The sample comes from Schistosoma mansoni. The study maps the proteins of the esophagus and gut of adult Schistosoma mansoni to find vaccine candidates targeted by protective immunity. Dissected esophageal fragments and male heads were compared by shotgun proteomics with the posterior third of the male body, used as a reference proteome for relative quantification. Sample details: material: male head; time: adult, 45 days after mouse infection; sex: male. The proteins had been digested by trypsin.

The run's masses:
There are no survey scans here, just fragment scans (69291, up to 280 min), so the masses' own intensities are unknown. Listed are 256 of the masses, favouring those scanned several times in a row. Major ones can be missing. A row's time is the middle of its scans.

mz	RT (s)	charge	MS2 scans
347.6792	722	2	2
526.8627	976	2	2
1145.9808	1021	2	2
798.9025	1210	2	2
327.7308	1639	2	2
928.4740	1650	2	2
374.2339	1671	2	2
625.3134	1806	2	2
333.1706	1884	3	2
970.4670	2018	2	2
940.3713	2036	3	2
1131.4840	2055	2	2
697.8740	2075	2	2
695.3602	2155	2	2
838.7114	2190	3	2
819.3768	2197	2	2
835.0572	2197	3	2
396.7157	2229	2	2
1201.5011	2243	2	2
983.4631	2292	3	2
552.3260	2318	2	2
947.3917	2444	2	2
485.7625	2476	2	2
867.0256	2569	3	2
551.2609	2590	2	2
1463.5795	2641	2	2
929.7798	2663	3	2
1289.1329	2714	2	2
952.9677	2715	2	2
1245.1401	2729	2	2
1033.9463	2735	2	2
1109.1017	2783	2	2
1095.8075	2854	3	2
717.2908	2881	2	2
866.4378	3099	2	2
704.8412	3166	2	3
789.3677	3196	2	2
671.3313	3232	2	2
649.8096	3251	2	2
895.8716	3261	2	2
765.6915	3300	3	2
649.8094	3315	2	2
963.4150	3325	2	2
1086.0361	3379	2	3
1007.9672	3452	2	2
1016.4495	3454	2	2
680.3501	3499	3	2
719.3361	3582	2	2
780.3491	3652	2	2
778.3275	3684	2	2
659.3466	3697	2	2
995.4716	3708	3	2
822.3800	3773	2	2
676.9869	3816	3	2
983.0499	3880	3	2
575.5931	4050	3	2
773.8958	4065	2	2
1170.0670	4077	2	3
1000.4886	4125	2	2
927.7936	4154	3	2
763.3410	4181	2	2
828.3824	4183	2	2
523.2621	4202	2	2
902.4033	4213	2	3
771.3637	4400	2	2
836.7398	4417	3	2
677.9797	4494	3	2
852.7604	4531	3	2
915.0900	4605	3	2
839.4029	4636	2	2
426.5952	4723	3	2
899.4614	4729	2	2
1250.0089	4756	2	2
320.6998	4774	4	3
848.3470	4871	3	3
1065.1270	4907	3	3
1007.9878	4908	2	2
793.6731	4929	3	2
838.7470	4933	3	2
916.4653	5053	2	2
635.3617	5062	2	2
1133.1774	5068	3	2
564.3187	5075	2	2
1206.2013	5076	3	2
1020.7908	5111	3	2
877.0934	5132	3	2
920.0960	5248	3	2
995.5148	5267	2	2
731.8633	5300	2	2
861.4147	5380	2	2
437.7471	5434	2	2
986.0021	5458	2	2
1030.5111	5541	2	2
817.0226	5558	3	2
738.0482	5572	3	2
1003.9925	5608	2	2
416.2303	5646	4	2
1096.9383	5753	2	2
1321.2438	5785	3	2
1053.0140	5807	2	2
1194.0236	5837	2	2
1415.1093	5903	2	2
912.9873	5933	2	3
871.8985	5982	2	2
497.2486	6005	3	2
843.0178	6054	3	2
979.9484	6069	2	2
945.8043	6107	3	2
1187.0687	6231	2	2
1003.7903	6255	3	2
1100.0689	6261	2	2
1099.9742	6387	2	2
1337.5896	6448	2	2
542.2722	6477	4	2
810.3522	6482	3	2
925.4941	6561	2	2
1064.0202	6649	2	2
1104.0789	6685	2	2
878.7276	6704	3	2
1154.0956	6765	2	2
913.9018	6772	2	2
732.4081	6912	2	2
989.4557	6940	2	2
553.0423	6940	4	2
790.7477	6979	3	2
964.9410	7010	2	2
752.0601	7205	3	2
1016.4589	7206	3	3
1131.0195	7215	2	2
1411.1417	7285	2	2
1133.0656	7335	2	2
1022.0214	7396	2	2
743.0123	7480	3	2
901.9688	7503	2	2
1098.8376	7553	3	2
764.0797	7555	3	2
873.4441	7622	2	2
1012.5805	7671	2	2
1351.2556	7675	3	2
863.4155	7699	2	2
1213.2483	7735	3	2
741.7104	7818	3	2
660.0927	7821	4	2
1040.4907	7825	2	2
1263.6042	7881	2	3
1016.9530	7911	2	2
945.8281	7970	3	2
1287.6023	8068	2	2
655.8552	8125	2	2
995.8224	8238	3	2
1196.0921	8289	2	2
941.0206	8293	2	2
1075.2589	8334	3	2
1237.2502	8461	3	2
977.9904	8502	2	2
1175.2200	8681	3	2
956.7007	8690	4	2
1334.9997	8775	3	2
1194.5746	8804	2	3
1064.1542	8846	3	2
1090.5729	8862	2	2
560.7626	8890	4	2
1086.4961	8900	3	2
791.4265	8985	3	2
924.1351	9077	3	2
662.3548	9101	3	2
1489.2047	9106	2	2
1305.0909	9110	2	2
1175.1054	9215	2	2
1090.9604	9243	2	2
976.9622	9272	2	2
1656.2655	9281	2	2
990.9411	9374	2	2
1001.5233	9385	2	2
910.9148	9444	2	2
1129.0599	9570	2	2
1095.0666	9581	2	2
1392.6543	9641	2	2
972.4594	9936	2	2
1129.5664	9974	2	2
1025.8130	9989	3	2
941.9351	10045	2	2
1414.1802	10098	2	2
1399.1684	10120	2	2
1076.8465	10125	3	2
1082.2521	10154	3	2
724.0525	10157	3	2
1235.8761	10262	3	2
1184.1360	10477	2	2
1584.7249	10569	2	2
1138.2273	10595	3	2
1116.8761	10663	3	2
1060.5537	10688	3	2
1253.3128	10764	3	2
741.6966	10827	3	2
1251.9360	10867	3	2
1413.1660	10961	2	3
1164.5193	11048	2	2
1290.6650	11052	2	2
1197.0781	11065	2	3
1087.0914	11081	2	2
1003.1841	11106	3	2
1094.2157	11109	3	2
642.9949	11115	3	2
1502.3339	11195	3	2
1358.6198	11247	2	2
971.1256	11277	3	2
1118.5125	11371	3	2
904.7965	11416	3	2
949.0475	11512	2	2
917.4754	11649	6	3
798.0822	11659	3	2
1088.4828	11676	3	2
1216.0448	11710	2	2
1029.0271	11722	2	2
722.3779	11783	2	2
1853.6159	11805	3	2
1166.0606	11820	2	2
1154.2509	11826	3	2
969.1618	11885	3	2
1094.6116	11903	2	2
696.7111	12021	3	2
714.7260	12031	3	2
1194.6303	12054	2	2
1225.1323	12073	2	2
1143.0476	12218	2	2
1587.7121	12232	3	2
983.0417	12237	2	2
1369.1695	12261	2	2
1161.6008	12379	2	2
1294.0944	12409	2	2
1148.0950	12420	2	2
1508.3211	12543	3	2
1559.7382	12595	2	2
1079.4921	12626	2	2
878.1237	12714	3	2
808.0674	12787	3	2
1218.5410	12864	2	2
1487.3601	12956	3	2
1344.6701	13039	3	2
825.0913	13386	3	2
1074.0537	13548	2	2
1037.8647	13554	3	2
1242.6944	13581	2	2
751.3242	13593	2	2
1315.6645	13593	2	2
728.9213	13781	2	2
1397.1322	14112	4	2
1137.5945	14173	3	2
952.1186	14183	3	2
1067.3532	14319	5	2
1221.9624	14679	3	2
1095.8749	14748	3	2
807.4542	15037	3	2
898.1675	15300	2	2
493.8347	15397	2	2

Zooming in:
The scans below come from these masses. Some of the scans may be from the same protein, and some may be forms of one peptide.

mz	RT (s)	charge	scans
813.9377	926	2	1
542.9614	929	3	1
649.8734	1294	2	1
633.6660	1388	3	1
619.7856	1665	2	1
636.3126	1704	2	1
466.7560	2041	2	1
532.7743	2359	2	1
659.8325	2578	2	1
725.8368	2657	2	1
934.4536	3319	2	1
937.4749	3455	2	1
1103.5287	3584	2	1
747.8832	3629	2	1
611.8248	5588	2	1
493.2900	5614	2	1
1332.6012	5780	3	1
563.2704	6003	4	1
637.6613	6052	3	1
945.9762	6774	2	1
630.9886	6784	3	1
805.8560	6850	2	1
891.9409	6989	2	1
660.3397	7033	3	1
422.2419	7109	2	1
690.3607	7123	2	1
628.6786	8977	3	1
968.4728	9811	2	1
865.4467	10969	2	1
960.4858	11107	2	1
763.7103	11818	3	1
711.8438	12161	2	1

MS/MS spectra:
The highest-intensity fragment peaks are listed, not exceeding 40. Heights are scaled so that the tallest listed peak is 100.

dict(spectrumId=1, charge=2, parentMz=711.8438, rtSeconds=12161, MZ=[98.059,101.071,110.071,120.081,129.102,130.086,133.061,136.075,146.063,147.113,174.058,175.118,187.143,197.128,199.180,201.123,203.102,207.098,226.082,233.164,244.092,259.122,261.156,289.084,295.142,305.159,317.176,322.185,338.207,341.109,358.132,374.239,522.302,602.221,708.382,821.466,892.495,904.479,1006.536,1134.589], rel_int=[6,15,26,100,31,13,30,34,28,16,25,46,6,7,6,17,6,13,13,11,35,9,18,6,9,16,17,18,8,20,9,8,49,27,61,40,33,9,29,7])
Peak identities: 175.12 [y1], 322.19 [y2], 522.30 [y4], 708.38 [y5], 821.47 [y6], 892.50 [y7], 1006.54 [y8], 1134.59 [y9], 174.06 [b1], 289.08 [b2], 602.22 [b5], 305.16 [y2-NH3], 146.06 [a1], 201.12 [int(SI)], 233.16 [int(IF-CO)], 244.09 [int(DQ)], 261.16 [int(IF)], 358.13 [int(DQN)], 101.07 [imm(Q)], 120.08 [imm(F)]
Proposed peptide: [+42.0106]-MDQNALWSIFR
Certainty: almost certain, 99%
Source protein: Programmed cell death protein, putative (G4LZ74)

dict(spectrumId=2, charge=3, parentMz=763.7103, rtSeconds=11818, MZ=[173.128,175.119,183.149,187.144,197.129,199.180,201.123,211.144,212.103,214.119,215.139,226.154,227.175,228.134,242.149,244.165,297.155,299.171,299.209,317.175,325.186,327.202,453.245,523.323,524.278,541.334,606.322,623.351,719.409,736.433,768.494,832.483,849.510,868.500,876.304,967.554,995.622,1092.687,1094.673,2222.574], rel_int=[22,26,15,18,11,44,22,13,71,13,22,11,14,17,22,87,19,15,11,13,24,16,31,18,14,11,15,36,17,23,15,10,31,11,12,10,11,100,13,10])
Peak identities: no ion series assigned
Proposed peptide: no confident match

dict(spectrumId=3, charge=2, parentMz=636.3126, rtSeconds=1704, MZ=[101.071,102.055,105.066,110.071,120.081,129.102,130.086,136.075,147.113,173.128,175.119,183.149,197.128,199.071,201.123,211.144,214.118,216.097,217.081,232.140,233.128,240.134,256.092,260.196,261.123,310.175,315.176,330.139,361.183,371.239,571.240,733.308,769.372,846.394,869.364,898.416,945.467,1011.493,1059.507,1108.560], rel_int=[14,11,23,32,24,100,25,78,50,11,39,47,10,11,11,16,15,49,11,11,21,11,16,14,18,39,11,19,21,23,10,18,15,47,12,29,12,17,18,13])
Peak identities: 147.11 [y1], 310.18 [y2], 769.37 [y6], 898.42 [y7], 1011.49 [y8], 1108.56 [y9], 261.12 [b2], 129.10 [y1-H2O], 130.09 [y1-NH3], 233.13 [a2], 102.06 [imm(E)], 136.08 [imm(Y)]
Proposed peptide: YPIESEKDYK
Certainty: almost certain, 99%
Source protein: Cathepsin L (A0A5K4FCS2)

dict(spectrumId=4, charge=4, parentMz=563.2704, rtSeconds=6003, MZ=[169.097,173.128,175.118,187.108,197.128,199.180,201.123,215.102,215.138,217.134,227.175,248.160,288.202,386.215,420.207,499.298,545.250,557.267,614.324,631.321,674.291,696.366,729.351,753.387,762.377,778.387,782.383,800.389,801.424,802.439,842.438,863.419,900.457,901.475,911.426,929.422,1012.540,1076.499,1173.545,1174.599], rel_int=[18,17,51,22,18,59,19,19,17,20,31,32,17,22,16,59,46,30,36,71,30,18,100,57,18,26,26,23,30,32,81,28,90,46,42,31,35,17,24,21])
Peak identities: 248.16 [y2], 420.21 [y4], 557.27 [y5], 729.35 [y7], 800.39 [y8], 929.42 [y9], 1076.50 [y10], 1173.55 [y11], 215.10 [b2], 782.38 [y8-H2O], 911.43 [y9-H2O], 187.11 [a2]
Proposed peptide: VDTGALDKYNPFEATAHGDTK
Certainty: highly likely, 90%
Source protein: Secretory carrier-associated membrane protein (G4VH48)

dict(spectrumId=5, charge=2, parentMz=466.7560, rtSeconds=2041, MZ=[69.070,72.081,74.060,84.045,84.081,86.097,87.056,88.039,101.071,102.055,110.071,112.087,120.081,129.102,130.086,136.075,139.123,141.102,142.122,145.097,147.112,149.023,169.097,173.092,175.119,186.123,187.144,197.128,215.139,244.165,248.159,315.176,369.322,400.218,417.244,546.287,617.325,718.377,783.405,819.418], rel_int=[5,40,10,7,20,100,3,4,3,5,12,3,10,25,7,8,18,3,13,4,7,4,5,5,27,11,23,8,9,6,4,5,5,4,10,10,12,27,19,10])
Peak identities: 175.12 [y1], 417.24 [y3], 546.29 [y4], 617.33 [y5], 718.38 [y6], 819.42 [y7], 215.14 [b2], 400.22 [y3-NH3], 197.13 [b2-H2O], 187.14 [a2], 145.10 [int(TA-CO)], 173.09 [int(TA)], 74.06 [imm(T)], 84.05 [imm(E-H2O)], 86.10 [imm(L/I)], 102.06 [imm(E)], 112.09 [imm(R-NH3)]
Proposed peptide: ITTAELER
Certainty: almost certain, 99%
Source protein: Secretory carrier-associated membrane protein (G4VH48)

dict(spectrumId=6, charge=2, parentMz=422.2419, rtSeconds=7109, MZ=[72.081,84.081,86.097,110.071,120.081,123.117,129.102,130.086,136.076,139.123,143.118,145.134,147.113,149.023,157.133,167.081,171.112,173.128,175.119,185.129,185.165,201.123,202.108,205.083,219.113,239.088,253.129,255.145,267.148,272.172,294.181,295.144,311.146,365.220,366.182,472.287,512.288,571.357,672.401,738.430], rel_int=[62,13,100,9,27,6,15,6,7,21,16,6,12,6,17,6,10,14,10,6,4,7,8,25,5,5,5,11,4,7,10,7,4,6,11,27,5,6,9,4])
Peak identities: 147.11 [y1], 294.18 [y2], 365.22 [y3], 512.29 [y4], 185.13 [b2], 129.10 [y1-H2O], 130.09 [y1-NH3], 157.13 [a2], 366.18 [int(AFF)], 84.08 [imm(K-NH3)], 86.10 [imm(L/I)], 120.08 [imm(F)]
Proposed peptide: LAFFAFK
Certainty: almost certain, 99%
Source protein: MSP domain-containing protein (G4LVE3)

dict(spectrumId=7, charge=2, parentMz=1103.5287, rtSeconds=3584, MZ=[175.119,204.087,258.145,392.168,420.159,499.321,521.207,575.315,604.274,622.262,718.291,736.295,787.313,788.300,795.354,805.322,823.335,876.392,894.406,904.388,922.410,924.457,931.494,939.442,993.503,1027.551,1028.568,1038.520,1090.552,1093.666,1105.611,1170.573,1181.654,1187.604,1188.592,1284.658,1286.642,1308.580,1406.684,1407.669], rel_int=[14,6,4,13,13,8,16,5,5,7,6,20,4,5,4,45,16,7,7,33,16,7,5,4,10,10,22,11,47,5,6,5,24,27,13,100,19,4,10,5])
Peak identities: 575.32 [y5], 993.50 [y9], 1090.55 [y10], 1187.60 [y11], 1284.66 [y12], 420.16 [b4], 521.21 [b5], 622.26 [b6], 736.30 [b7], 823.34 [b8], 922.41 [b9], 258.15 [y2-NH3], 1170.57 [y11-NH3], 718.29 [b7-H2O], 805.32 [b8-H2O], 904.39 [b9-H2O], 392.17 [a4], 894.41 [a9]
Proposed peptide: [-17.0265]-QGNHTTNSVPPPPYSATQAQK
Certainty: almost certain, 99%
Source protein: Secretory carrier-associated membrane protein (G4VH48)

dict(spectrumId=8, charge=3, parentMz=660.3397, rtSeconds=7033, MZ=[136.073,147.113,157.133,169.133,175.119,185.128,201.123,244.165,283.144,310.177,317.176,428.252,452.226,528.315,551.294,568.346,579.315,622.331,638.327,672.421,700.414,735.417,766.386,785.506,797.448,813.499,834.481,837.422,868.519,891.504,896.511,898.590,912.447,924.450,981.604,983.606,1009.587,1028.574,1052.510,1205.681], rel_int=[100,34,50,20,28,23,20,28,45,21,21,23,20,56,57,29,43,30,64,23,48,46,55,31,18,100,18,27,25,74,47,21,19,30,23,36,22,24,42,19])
Peak identities: 175.12 [y1], 452.23 [y4], 551.29 [y5], 622.33 [y6], 735.42 [y7], 834.48 [y8], 891.50 [y9], 1028.57 [y10]
Proposed peptide: QC[+57.0215]SSFLLNHGVLAVGYGR selected as M+1
Certainty: highly likely, 90%
Source protein: Cathepsin L (A0A5K4FCS2)

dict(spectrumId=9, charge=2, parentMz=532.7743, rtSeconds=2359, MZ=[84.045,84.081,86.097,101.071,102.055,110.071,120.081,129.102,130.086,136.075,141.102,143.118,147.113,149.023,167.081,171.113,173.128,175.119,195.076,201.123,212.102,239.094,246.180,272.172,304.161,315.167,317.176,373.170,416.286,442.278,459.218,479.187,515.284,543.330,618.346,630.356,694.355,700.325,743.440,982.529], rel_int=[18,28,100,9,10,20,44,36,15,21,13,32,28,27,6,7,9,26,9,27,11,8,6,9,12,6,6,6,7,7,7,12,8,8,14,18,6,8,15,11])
Peak identities: 175.12 [y1], 304.16 [y5^2+], 694.36 [y6], 442.28 [y4-CH4SO], 630.36 [y6-CH4SO], 743.44 [y7-CH4SO], 101.07 [a1], 84.05 [imm(E-H2O)], 86.10 [imm(L/I)], 102.06 [imm(E)]
Proposed peptide: QELSTALM[+15.9949]R
Certainty: highly likely, 90%
Source protein: Programmed cell death protein, putative (G4LZ74)

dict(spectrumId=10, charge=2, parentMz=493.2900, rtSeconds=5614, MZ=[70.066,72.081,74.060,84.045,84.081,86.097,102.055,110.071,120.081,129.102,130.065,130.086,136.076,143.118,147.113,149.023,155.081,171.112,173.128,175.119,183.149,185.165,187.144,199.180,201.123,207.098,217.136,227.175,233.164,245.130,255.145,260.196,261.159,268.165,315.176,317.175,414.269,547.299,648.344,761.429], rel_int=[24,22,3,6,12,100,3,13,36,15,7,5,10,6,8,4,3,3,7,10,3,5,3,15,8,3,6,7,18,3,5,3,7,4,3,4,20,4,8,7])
Peak identities: 147.11 [y1], 260.20 [y2], 414.27 [y4], 261.16 [b2], 129.10 [y1-H2O], 130.09 [y1-NH3], 233.16 [a2], 143.12 [int(GL-CO)], 155.08 [int(PG)], 171.11 [int(GL)], 268.17 [int(PGL)], 70.07 [imm(P)], 72.08 [imm(V)], 84.08 [imm(K-NH3)], 86.10 [imm(L/I)], 120.08 [imm(F)]
Proposed peptide: FIVPDPGLK
Certainty: almost certain, 99%
Source protein: Glucose-6-phosphate 1-epimerase (A0A3Q0KU80)

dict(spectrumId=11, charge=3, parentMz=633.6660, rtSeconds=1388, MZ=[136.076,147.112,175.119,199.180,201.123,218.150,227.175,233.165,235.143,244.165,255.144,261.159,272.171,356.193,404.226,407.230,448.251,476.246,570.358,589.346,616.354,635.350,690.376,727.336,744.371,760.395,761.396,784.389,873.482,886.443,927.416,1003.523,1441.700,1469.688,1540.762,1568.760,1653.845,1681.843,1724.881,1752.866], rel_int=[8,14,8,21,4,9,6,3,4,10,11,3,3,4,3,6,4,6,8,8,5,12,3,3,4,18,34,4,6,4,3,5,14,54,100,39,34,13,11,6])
Peak identities: 147.11 [y1], 218.15 [y2], 244.17 [y5^2+], 1469.69 [b13], 1568.76 [b14], 1681.84 [b15], 1752.87 [b16], 201.12 [y2-NH3], 927.42 [b7-NH3], 1441.70 [a13], 1540.76 [a14], 1653.85 [a15], 1724.88 [a16]
Proposed peptide: MREEQNRPVSQGGVIAK
Certainty: highly likely, 90%
Source protein: Secretory carrier-associated membrane protein (G4VH48)

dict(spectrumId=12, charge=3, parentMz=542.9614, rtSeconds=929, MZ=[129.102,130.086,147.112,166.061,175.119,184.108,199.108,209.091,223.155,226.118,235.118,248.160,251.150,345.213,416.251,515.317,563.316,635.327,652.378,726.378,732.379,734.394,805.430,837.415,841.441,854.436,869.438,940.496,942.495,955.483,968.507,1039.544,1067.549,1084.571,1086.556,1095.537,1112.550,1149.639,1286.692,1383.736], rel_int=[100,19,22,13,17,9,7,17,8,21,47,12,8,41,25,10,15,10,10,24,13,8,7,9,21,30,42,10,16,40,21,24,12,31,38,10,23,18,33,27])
Peak identities: 147.11 [y1], 248.16 [y2], 345.21 [y3], 416.25 [y4], 515.32 [y5], 652.38 [y6], 1149.64 [y10], 1286.69 [y11], 1383.74 [y12], 1112.55 [b9], 129.10 [y1-H2O], 130.09 [y1-NH3], 635.33 [y11-NH3^2+], 226.12 [b2-H2O], 1095.54 [b9-NH3], 732.38 [b13-NH3^2+]
Proposed peptide: DKPHLQQQHVAPTK
Certainty: almost certain, 99%
Source protein: HABP4_PAI-RBP1 domain-containing protein (G4VL28)

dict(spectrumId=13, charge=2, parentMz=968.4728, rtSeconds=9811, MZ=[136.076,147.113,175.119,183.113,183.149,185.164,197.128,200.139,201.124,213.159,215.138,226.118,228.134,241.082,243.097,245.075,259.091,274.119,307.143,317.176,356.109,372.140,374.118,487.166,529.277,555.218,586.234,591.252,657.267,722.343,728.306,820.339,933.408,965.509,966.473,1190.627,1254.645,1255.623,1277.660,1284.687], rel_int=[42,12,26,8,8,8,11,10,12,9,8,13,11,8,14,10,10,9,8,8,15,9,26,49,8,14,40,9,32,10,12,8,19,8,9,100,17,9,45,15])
Peak identities: 175.12 [y1], 1254.65 [y10], 1190.63 [y10-CH4SO], 1277.66 [y11-CH4SO], 136.08 [imm(Y)]
Proposed peptide: FGYNLSPQFINFM[+15.9949]VSR
Certainty: about even, 60%
Alternatives: another sequence or form, about even, 40%
Source protein: Programmed cell death protein, putative (G4LZ74), if the peptide is right

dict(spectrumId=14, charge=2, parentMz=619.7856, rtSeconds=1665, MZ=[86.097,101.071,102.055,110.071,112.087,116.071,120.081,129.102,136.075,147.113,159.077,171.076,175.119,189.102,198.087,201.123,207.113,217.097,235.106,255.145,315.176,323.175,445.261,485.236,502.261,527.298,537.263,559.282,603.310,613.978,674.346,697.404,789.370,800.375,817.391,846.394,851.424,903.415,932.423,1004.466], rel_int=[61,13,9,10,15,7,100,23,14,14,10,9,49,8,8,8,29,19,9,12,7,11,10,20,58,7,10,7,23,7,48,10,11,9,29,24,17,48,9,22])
Peak identities: 175.12 [y1], 502.26 [y4], 603.31 [y5], 674.35 [y6], 789.37 [y7], 846.39 [y8], 903.42 [y9], 1004.47 [y10], 235.11 [b2], 485.24 [y4-NH3], 217.10 [b2-H2O], 207.11 [a2], 159.08 [int(TG)], 102.06 [imm(E)], 112.09 [imm(R-NH3)], 120.08 [imm(F)]
Proposed peptide: FSTGGDATPTER
Certainty: more likely than not, 75%
Alternatives: another sequence or form, less likely, 25%

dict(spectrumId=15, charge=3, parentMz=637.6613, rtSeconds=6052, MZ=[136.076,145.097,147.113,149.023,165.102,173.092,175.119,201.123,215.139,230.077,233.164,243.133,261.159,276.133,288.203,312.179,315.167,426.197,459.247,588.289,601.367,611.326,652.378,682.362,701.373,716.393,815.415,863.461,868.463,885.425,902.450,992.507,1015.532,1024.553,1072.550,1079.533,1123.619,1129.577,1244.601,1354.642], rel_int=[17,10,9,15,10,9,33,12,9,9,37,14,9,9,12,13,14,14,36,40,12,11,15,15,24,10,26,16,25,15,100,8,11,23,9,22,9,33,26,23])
Peak identities: 147.11 [y1], 1123.62 [b10-NH3], 136.08 [imm(Y)]
Proposed peptide: KLISLSEQQLVDC[+57.0215]SYK
Certainty: about even, 60%
Alternatives: another sequence or form, about even, 40%
Source protein: Cathepsin L (A0A5K4FCS2), if the peptide is right

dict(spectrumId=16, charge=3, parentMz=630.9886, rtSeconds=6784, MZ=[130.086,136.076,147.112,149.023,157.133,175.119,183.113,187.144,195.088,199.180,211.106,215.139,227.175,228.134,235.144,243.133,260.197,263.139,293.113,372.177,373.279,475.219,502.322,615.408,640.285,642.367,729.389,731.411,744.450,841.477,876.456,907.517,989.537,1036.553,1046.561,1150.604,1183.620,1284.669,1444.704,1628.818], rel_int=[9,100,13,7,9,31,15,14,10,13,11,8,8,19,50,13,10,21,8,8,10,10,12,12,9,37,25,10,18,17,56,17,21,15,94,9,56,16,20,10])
Peak identities: 175.12 [y1], 729.39 [y7], 876.46 [y8], 989.54 [y9], 1046.56 [y10], 1183.62 [y11], 1284.67 [y12], 1444.70 [y13], 1628.82 [y15], 263.14 [b2], 235.14 [a2], 195.09 [int(HG)], 215.14 [int(LE-CO)], 243.13 [int(LE)], 136.08 [imm(Y)]
Proposed peptide: VYAIC[+57.0215]THGIFSGPALER
Certainty: almost certain, 99%
Source protein: ribose-phosphate diphosphokinase (G4VE33)

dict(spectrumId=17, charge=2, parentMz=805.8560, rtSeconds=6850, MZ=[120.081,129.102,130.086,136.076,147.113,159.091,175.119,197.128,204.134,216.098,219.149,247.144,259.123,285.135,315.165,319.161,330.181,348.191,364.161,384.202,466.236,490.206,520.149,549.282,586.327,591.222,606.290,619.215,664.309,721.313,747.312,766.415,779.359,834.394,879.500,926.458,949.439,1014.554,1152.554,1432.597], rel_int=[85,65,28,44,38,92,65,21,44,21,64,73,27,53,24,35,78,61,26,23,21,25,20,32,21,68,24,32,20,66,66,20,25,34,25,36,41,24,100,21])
Peak identities: no ion series assigned
Proposed peptide: unidentified

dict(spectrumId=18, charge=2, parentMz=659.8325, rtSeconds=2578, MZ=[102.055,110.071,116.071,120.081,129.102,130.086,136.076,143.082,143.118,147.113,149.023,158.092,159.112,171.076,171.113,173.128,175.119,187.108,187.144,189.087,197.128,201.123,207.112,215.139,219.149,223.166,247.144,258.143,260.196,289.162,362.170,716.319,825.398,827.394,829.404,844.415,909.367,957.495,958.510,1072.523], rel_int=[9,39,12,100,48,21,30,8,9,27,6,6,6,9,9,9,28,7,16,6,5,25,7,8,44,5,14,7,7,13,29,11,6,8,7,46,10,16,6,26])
Peak identities: 147.11 [y1], 844.42 [y7], 957.50 [y8], 1072.52 [y9], 247.14 [b2], 362.17 [b3], 129.10 [y1-H2O], 130.09 [y1-NH3], 258.14 [y2-H2O], 827.39 [y7-NH3], 219.15 [a2], 102.06 [imm(E)], 120.08 [imm(F)]
Proposed peptide: FVDLPARDEEK
Certainty: highly likely, 90%
Source protein: Cathepsin L (A0A5K4FCS2)

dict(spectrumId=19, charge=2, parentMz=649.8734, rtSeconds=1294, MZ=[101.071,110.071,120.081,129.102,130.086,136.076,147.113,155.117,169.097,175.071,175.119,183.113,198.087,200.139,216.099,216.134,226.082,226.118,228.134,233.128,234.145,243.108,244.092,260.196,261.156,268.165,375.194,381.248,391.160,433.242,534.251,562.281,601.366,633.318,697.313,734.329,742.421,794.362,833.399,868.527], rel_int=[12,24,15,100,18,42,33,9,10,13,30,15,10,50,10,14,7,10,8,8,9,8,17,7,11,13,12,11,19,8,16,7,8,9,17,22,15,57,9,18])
Peak identities: 147.11 [y1], 261.16 [y2], 375.19 [y3], 601.37 [y5], 868.53 [y8], 216.10 [b2], 129.10 [y1-H2O], 130.09 [y1-NH3], 198.09 [b2-H2O], 101.07 [a1]
Proposed peptide: QSSKPAVLLNNK
Certainty: almost certain, 99%
Source protein: HABP4_PAI-RBP1 domain-containing protein (G4VL28)

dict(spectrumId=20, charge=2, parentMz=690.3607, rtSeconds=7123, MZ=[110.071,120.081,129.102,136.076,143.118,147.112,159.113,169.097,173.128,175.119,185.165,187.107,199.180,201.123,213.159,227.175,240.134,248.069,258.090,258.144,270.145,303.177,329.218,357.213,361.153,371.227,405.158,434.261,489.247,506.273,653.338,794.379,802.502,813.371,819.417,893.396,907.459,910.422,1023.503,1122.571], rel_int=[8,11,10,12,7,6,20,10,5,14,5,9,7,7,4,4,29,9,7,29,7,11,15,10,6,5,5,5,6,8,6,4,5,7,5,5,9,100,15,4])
Peak identities: 175.12 [y1], 506.27 [y4], 653.34 [y5], 813.37 [y6], 910.42 [y7], 1023.50 [y8], 1122.57 [y9], 187.11 [b2], 258.14 [b3], 357.21 [b4], 489.25 [y4-NH3], 893.40 [y7-NH3], 169.10 [b2-H2O], 240.13 [b3-H2O], 159.11 [a2], 329.22 [a4], 185.17 [int(VI-CO)], 213.16 [int(VI)], 258.09 [int(PC[+57.0215])], 371.23 [int(SAVI)], 405.16 [int(PC[+57.0215]F)], 120.08 [imm(F)], 136.08 [imm(Y)]
Proposed peptide: VSAVIPC[+57.0215]FPYAR
Certainty: almost certain, 99%
Source protein: ribose-phosphate diphosphokinase (G4VE33)

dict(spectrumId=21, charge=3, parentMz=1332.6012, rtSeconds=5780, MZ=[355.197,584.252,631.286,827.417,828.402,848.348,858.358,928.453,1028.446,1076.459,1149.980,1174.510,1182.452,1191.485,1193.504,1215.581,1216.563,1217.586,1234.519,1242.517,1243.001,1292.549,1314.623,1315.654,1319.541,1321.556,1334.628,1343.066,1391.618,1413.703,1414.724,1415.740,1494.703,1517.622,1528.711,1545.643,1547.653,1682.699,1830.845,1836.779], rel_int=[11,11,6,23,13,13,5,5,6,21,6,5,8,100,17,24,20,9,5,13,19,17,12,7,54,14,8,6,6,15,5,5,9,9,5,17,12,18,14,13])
Peak identities: 631.29 [y5], 827.42 [y7], 928.45 [y8], 1215.58 [y11], 1314.62 [y12], 1413.70 [y13], 848.35 [b7], 1076.46 [b9], 1191.49 [b10], 1319.54 [b11], 1545.64 [b13], 1682.70 [b14], 1242.52 [b22^2+], 355.20 [y3-H2O], 1217.59 [y23-NH3^2+], 1836.78 [b16-H2O], 584.25 [int(PVEEE)]
Proposed peptide: FADDRNEVEDQPEHATAENEEGVVVGTETPVEEEPK
Certainty: highly likely, 90%
Source protein: HABP4_PAI-RBP1 domain-containing protein (G4VL28)

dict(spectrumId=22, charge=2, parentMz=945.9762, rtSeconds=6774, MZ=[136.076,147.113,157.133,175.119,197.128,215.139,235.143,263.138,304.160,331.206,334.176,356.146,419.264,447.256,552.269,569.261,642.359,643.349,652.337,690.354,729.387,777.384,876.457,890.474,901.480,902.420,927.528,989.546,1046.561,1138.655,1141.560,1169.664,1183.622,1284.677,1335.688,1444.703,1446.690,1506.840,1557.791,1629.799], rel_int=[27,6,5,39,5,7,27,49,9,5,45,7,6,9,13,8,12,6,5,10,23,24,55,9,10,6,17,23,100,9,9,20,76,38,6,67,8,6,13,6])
The same neutral mass as scan 16, at another charge and at about the same time. Recurring here: scan 16's y1, y7, y8, y9, y10, y11, y12 and y13.
Peak identities: 175.12 [y1], 304.16 [y2], 642.36 [y6], 729.39 [y7], 876.46 [y8], 989.55 [y9], 1046.56 [y10], 1183.62 [y11], 1284.68 [y12], 1444.70 [y13], 1557.79 [y14], 263.14 [b2], 334.18 [b3], 447.26 [b4], 902.42 [b8], 235.14 [a2], 419.26 [a4], 136.08 [imm(Y)]
Proposed peptide: VYAIC[+57.0215]THGIFSGPALER
Certainty: almost certain, 99%
Source protein: ribose-phosphate diphosphokinase (G4VE33)

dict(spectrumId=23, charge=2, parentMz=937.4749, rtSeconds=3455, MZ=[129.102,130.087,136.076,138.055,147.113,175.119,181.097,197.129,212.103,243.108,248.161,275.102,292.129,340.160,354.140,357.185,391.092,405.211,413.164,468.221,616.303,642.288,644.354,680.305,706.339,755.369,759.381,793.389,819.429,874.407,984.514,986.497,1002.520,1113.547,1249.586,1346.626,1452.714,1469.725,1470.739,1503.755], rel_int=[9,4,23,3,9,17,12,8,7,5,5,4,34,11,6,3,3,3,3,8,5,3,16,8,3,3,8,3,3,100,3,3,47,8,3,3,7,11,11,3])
Peak identities: 147.11 [y1], 248.16 [y2], 1002.52 [y9], 1469.73 [y13], 292.13 [b2], 405.21 [b3], 616.30 [b5], 129.10 [y1-H2O], 130.09 [y1-NH3], 984.51 [y9-H2O], 1113.55 [y10-NH3], 1452.71 [y13-NH3], 275.10 [b2-NH3], 340.16 [int(PNQ)], 468.22 [int(PNQQ)], 136.08 [imm(Y)], 1470.74 [y13 iso1]
Proposed peptide: YQIPNQQPSSNQQITK
Certainty: highly likely, 90%
Source protein: Putative vasodilator-stimulated phosphoprotein (A0A3Q0KER6)

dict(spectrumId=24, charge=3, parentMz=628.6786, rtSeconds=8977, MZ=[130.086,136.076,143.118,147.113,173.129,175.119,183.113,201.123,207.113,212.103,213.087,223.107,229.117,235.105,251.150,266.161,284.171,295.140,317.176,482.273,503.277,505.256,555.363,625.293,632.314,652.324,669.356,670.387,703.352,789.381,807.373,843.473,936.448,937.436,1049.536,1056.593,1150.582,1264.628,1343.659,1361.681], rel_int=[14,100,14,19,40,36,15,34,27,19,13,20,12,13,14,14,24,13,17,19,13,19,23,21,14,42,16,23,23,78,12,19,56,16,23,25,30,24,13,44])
Peak identities: 147.11 [y1], 284.17 [y2], 843.47 [y7], 1056.59 [y9], 201.12 [b2], 130.09 [y1-NH3], 266.16 [y2-H2O], 183.11 [b2-H2O], 173.13 [a2]
Proposed peptide: VTSIADQLNVDFALIHK
Certainty: highly likely, 90%
Source protein: ribose-phosphate diphosphokinase (G4VE33)

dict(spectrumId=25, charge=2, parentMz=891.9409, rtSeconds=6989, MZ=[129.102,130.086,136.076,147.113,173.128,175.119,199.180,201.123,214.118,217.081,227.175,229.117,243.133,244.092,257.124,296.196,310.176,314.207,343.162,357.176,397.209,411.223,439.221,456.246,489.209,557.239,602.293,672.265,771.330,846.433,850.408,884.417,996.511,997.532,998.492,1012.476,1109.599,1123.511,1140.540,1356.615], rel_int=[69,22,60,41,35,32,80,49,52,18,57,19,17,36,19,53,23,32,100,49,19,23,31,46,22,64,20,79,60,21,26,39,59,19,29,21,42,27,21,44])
Peak identities: 147.11 [y1], 310.18 [y2], 397.21 [y3], 557.24 [y4], 672.27 [y5], 771.33 [y6], 884.42 [y7], 1012.48 [y8], 1140.54 [y9], 1356.62 [y11], 227.18 [b2], 314.21 [b3], 129.10 [y1-H2O], 130.09 [y1-NH3], 1123.51 [y9-NH3], 296.20 [b3-H2O], 199.18 [a2], 173.13 [int(IS-CO)], 201.12 [int(IS)], 217.08 [int(SE)], 257.12 [int(QQ)], 456.25 [int(QLVD)], 136.08 [imm(Y)]
Proposed peptide: LISLSEQQLVDC[+57.0215]SYK
Certainty: highly likely, 90%
Source protein: Cathepsin L (A0A5K4FCS2)

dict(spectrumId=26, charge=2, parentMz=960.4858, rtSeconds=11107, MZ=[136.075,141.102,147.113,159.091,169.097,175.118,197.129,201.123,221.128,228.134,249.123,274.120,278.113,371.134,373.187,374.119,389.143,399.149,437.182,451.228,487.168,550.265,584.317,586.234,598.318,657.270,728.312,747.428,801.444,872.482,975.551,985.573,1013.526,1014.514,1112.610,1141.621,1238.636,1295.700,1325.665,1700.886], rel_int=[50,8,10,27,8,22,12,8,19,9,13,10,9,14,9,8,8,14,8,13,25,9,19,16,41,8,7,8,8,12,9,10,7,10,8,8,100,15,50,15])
Peak identities: 175.12 [y1], 1013.53 [y8], 1238.64 [y10], 1325.67 [y11], 373.19 [int(PQF)], 136.08 [imm(Y)]
Proposed peptide: FGYNLSPQFINFMVSR
Certainty: highly likely, 90%
Source protein: Programmed cell death protein, putative (G4LZ74)

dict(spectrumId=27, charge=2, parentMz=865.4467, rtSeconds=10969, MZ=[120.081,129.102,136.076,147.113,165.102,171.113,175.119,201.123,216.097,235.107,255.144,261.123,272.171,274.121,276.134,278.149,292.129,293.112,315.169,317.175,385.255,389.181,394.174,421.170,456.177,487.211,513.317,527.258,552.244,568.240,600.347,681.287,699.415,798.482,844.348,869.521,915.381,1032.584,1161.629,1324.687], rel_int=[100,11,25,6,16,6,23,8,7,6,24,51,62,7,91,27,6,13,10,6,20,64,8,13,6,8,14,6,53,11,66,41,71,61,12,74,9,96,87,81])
Peak identities: 147.11 [y1], 278.15 [y2], 1324.69 [y11], 129.10 [y1-H2O], 261.12 [y2-NH3], 389.18 [b3-NH3], 136.08 [imm(Y)]
Proposed peptide: KYNVEVTIQYVDMK
Certainty: about even, 60%
Alternatives: another sequence or form, about even, 40%
Source protein: Glucose-6-phosphate 1-epimerase (A0A3Q0KU80), if the peptide is right

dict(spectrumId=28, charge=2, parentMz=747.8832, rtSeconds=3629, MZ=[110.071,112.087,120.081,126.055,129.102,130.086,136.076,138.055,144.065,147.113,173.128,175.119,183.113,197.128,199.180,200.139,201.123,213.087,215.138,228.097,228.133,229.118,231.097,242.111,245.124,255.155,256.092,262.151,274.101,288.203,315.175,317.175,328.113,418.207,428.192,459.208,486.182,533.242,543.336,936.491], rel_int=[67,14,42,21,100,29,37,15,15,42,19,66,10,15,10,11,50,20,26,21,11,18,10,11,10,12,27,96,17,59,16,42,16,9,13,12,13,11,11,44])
Peak identities: 147.11 [y1], 936.49 [y10], 129.10 [y1-H2O], 130.09 [y1-NH3], 242.11 [b3-H2O], 428.19 [b4-H2O], 110.07 [imm(H)]
Proposed peptide: ASTWIPSGPGHGISK
Certainty: about even, 60%
Alternatives: another sequence or form, about even, 40%
Source protein: Putative vasodilator-stimulated phosphoprotein (A0A3Q0KER6), if the peptide is right

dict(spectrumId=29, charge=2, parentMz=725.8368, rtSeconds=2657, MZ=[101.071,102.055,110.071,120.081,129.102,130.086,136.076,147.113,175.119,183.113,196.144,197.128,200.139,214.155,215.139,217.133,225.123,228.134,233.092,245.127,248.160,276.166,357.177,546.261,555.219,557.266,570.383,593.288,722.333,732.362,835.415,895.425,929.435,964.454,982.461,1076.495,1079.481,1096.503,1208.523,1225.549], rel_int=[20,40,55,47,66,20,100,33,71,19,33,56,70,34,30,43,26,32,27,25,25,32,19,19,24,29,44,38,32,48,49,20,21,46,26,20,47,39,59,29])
Peak identities: 175.12 [y1], 276.17 [y2], 593.29 [y5], 722.33 [y6], 835.42 [y7], 964.45 [y8], 1079.48 [y9], 1208.52 [y10], 225.12 [b2-NH3], 101.07 [a1], 214.16 [a2], 102.06 [imm(E)]
Proposed peptide: QLEDELESTETR selected as M+1
Certainty: highly likely, 90%
Source protein: Tropomyosin-2 (P42638)

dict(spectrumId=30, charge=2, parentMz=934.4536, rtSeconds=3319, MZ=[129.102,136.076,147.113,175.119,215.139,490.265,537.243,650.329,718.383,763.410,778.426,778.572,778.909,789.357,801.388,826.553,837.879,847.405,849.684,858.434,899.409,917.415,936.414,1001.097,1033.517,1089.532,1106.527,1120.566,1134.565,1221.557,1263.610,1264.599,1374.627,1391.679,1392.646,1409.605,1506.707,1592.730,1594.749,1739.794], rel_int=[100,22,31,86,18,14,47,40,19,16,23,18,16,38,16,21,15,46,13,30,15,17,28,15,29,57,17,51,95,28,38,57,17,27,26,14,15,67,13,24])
Peak identities: 175.12 [y1], 490.27 [y4], 718.38 [y6], 847.41 [y7], 1033.52 [y9], 1134.57 [y10], 1263.61 [y11], 1391.68 [y12], 1592.73 [y14], 1739.79 [y15], 1594.75 [b14], 1374.63 [y12-NH3], 789.36 [b14-NH3^2+]
Proposed peptide: KFSNQETSVEVEESVR
Certainty: almost certain, 99%
Source protein: ribose-phosphate diphosphokinase (G4VE33)

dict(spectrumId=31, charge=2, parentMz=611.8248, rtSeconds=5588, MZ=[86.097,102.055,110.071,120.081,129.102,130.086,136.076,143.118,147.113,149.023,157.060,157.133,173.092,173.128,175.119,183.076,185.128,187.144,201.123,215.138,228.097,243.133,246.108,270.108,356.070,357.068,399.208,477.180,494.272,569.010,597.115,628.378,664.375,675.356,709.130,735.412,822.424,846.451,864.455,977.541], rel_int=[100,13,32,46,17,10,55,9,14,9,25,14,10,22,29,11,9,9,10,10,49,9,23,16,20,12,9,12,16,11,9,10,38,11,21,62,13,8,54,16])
Peak identities: 175.12 [y1], 494.27 [y4], 664.38 [y6], 735.41 [y7], 864.46 [y8], 977.54 [y9], 246.11 [b3], 846.45 [y8-H2O], 157.06 [b2-H2O], 228.10 [b3-H2O], 157.13 [int(AL-CO)], 173.09 [int(AT)], 185.13 [int(AL)], 215.14 [int(LE-CO)], 243.13 [int(LE)], 86.10 [imm(L/I)], 102.06 [imm(E)], 120.08 [imm(F)]
Proposed peptide: SSALEAGLFATR
Certainty: almost certain, 99%
Source protein: Secretory carrier-associated membrane protein (G4VH48)

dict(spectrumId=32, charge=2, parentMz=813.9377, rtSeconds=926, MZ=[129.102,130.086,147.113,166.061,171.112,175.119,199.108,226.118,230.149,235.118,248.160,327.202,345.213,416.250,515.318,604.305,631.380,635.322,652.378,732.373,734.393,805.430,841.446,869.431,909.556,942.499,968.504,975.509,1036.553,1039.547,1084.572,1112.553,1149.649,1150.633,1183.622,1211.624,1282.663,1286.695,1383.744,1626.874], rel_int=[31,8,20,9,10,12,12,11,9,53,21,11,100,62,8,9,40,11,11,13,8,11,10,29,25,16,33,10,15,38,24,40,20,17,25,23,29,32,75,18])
Same neutral mass as scan 12, at another charge and at about the same time. Recurring here: that scan's y1, y2, y3, y4, y5, y6, y11 and y12.
Peak identities: 147.11 [y1], 248.16 [y2], 345.21 [y3], 416.25 [y4], 515.32 [y5], 652.38 [y6], 1036.55 [y9], 1286.70 [y11], 1383.74 [y12], 1112.55 [b9], 1211.62 [b10], 1282.66 [b11], 129.10 [y1-H2O], 130.09 [y1-NH3], 230.15 [y2-H2O], 327.20 [y3-H2O], 226.12 [b2-H2O], 732.37 [b13-NH3^2+], 805.43 [precursor-NH3^2+], 1626.87 [precursor], 171.11 [int(VA)], 199.11 [int(PT)], 235.12 [int(PH)]
Proposed peptide: DKPHLQQQHVAPTK
Certainty: almost certain, 99%
Source protein: HABP4_PAI-RBP1 domain-containing protein (G4VL28)

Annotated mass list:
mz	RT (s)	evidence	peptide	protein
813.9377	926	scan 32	DKPHLQQQHVAPTK	HABP4_PAI-RBP1 domain-containing protein (G4VL28)
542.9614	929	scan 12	DKPHLQQQHVAPTK	HABP4_PAI-RBP1 domain-containing protein (G4VL28)
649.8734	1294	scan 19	QSSKPAVLLNNK	HABP4_PAI-RBP1 domain-containing protein (G4VL28)
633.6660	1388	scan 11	MREEQNRPVSQGGVIAK	Secretory carrier-associated membrane protein (G4VH48)
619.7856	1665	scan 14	FSTGGDATPTER (uncertain)	-
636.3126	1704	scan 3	YPIESEKDYK	Cathepsin L (A0A5K4FCS2)
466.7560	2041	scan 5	ITTAELER	Secretory carrier-associated membrane protein (G4VH48)
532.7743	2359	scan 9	QELSTALM[+15.9949]R	Programmed cell death protein, putative (G4LZ74)
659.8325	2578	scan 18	FVDLPARDEEK	Cathepsin L (A0A5K4FCS2)
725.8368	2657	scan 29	QLEDELESTETR selected as M+1	Tropomyosin-2 (P42638)
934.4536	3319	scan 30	KFSNQETSVEVEESVR	ribose-phosphate diphosphokinase (G4VE33)
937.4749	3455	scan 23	YQIPNQQPSSNQQITK	Putative vasodilator-stimulated phosphoprotein (A0A3Q0KER6)
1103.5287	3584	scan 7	[-17.0265]-QGNHTTNSVPPPPYSATQAQK	Secretory carrier-associated membrane protein (G4VH48)
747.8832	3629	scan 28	ASTWIPSGPGHGISK (uncertain)	Putative vasodilator-stimulated phosphoprotein (A0A3Q0KER6), if the peptide is right
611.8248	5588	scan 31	SSALEAGLFATR	Secretory carrier-associated membrane protein (G4VH48)
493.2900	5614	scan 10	FIVPDPGLK	Glucose-6-phosphate 1-epimerase (A0A3Q0KU80)
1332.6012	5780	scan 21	FADDRNEVEDQPEHATAENEEGVVVGTETPVEEEPK	HABP4_PAI-RBP1 domain-containing protein (G4VL28)
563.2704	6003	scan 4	VDTGALDKYNPFEATAHGDTK	Secretory carrier-associated membrane protein (G4VH48)
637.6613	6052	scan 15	KLISLSEQQLVDC[+57.0215]SYK (uncertain)	Cathepsin L (A0A5K4FCS2), if the peptide is right
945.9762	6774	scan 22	VYAIC[+57.0215]THGIFSGPALER	ribose-phosphate diphosphokinase (G4VE33)
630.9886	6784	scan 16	VYAIC[+57.0215]THGIFSGPALER	ribose-phosphate diphosphokinase (G4VE33)
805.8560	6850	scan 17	unassigned	-
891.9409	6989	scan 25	LISLSEQQLVDC[+57.0215]SYK	Cathepsin L (A0A5K4FCS2)
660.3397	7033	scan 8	QC[+57.0215]SSFLLNHGVLAVGYGR selected as M+1	Cathepsin L (A0A5K4FCS2)
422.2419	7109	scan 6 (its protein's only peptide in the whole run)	LAFFAFK	MSP domain-containing protein (G4LVE3) (rests on one peptide)
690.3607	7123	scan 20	VSAVIPC[+57.0215]FPYAR	ribose-phosphate diphosphokinase (G4VE33)
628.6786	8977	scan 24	VTSIADQLNVDFALIHK	ribose-phosphate diphosphokinase (G4VE33)
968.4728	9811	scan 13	FGYNLSPQFINFM[+15.9949]VSR (uncertain)	Programmed cell death protein, putative (G4LZ74), if the peptide is right
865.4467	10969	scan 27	KYNVEVTIQYVDMK (uncertain)	Glucose-6-phosphate 1-epimerase (A0A3Q0KU80), if the peptide is right
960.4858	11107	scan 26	FGYNLSPQFINFMVSR	Programmed cell death protein, putative (G4LZ74)
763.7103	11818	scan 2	unassigned	-
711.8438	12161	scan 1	[+42.0106]-MDQNALWSIFR	Programmed cell death protein, putative (G4LZ74)

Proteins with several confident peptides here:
- Scans 1, 9 and 26: 3 peptides of Programmed cell death protein, putative (G4LZ74). These scans cover residues 1-11 and 91-115 of its 170 residues. Scan 13 may belong here too.
- Scans 3, 8, 18 and 25: 4 peptides of Cathepsin L (A0A5K4FCS2). These scans cover residues 160-174, 195-204, 226-236 and 269-286 of its 330 residues. Scan 15 may belong here too.
- Scans 4, 5, 7, 11 and 31: 5 peptides of Secretory carrier-associated membrane protein (G4VH48). These scans cover residues 26-75, 96-112 and 311-322 of its 334 residues.
- Scans 12, 19, 21 and 32: 3 peptides of HABP4_PAI-RBP1 domain-containing protein (G4VL28). These scans cover residues 49-62, 232-267 and 279-290 of its 417 residues.
- Scans 16, 20, 22, 24 and 30: 4 peptides of ribose-phosphate diphosphokinase (G4VE33). These scans cover residues 34-49, 85-96, 178-194 and 244-260 of its 318 residues.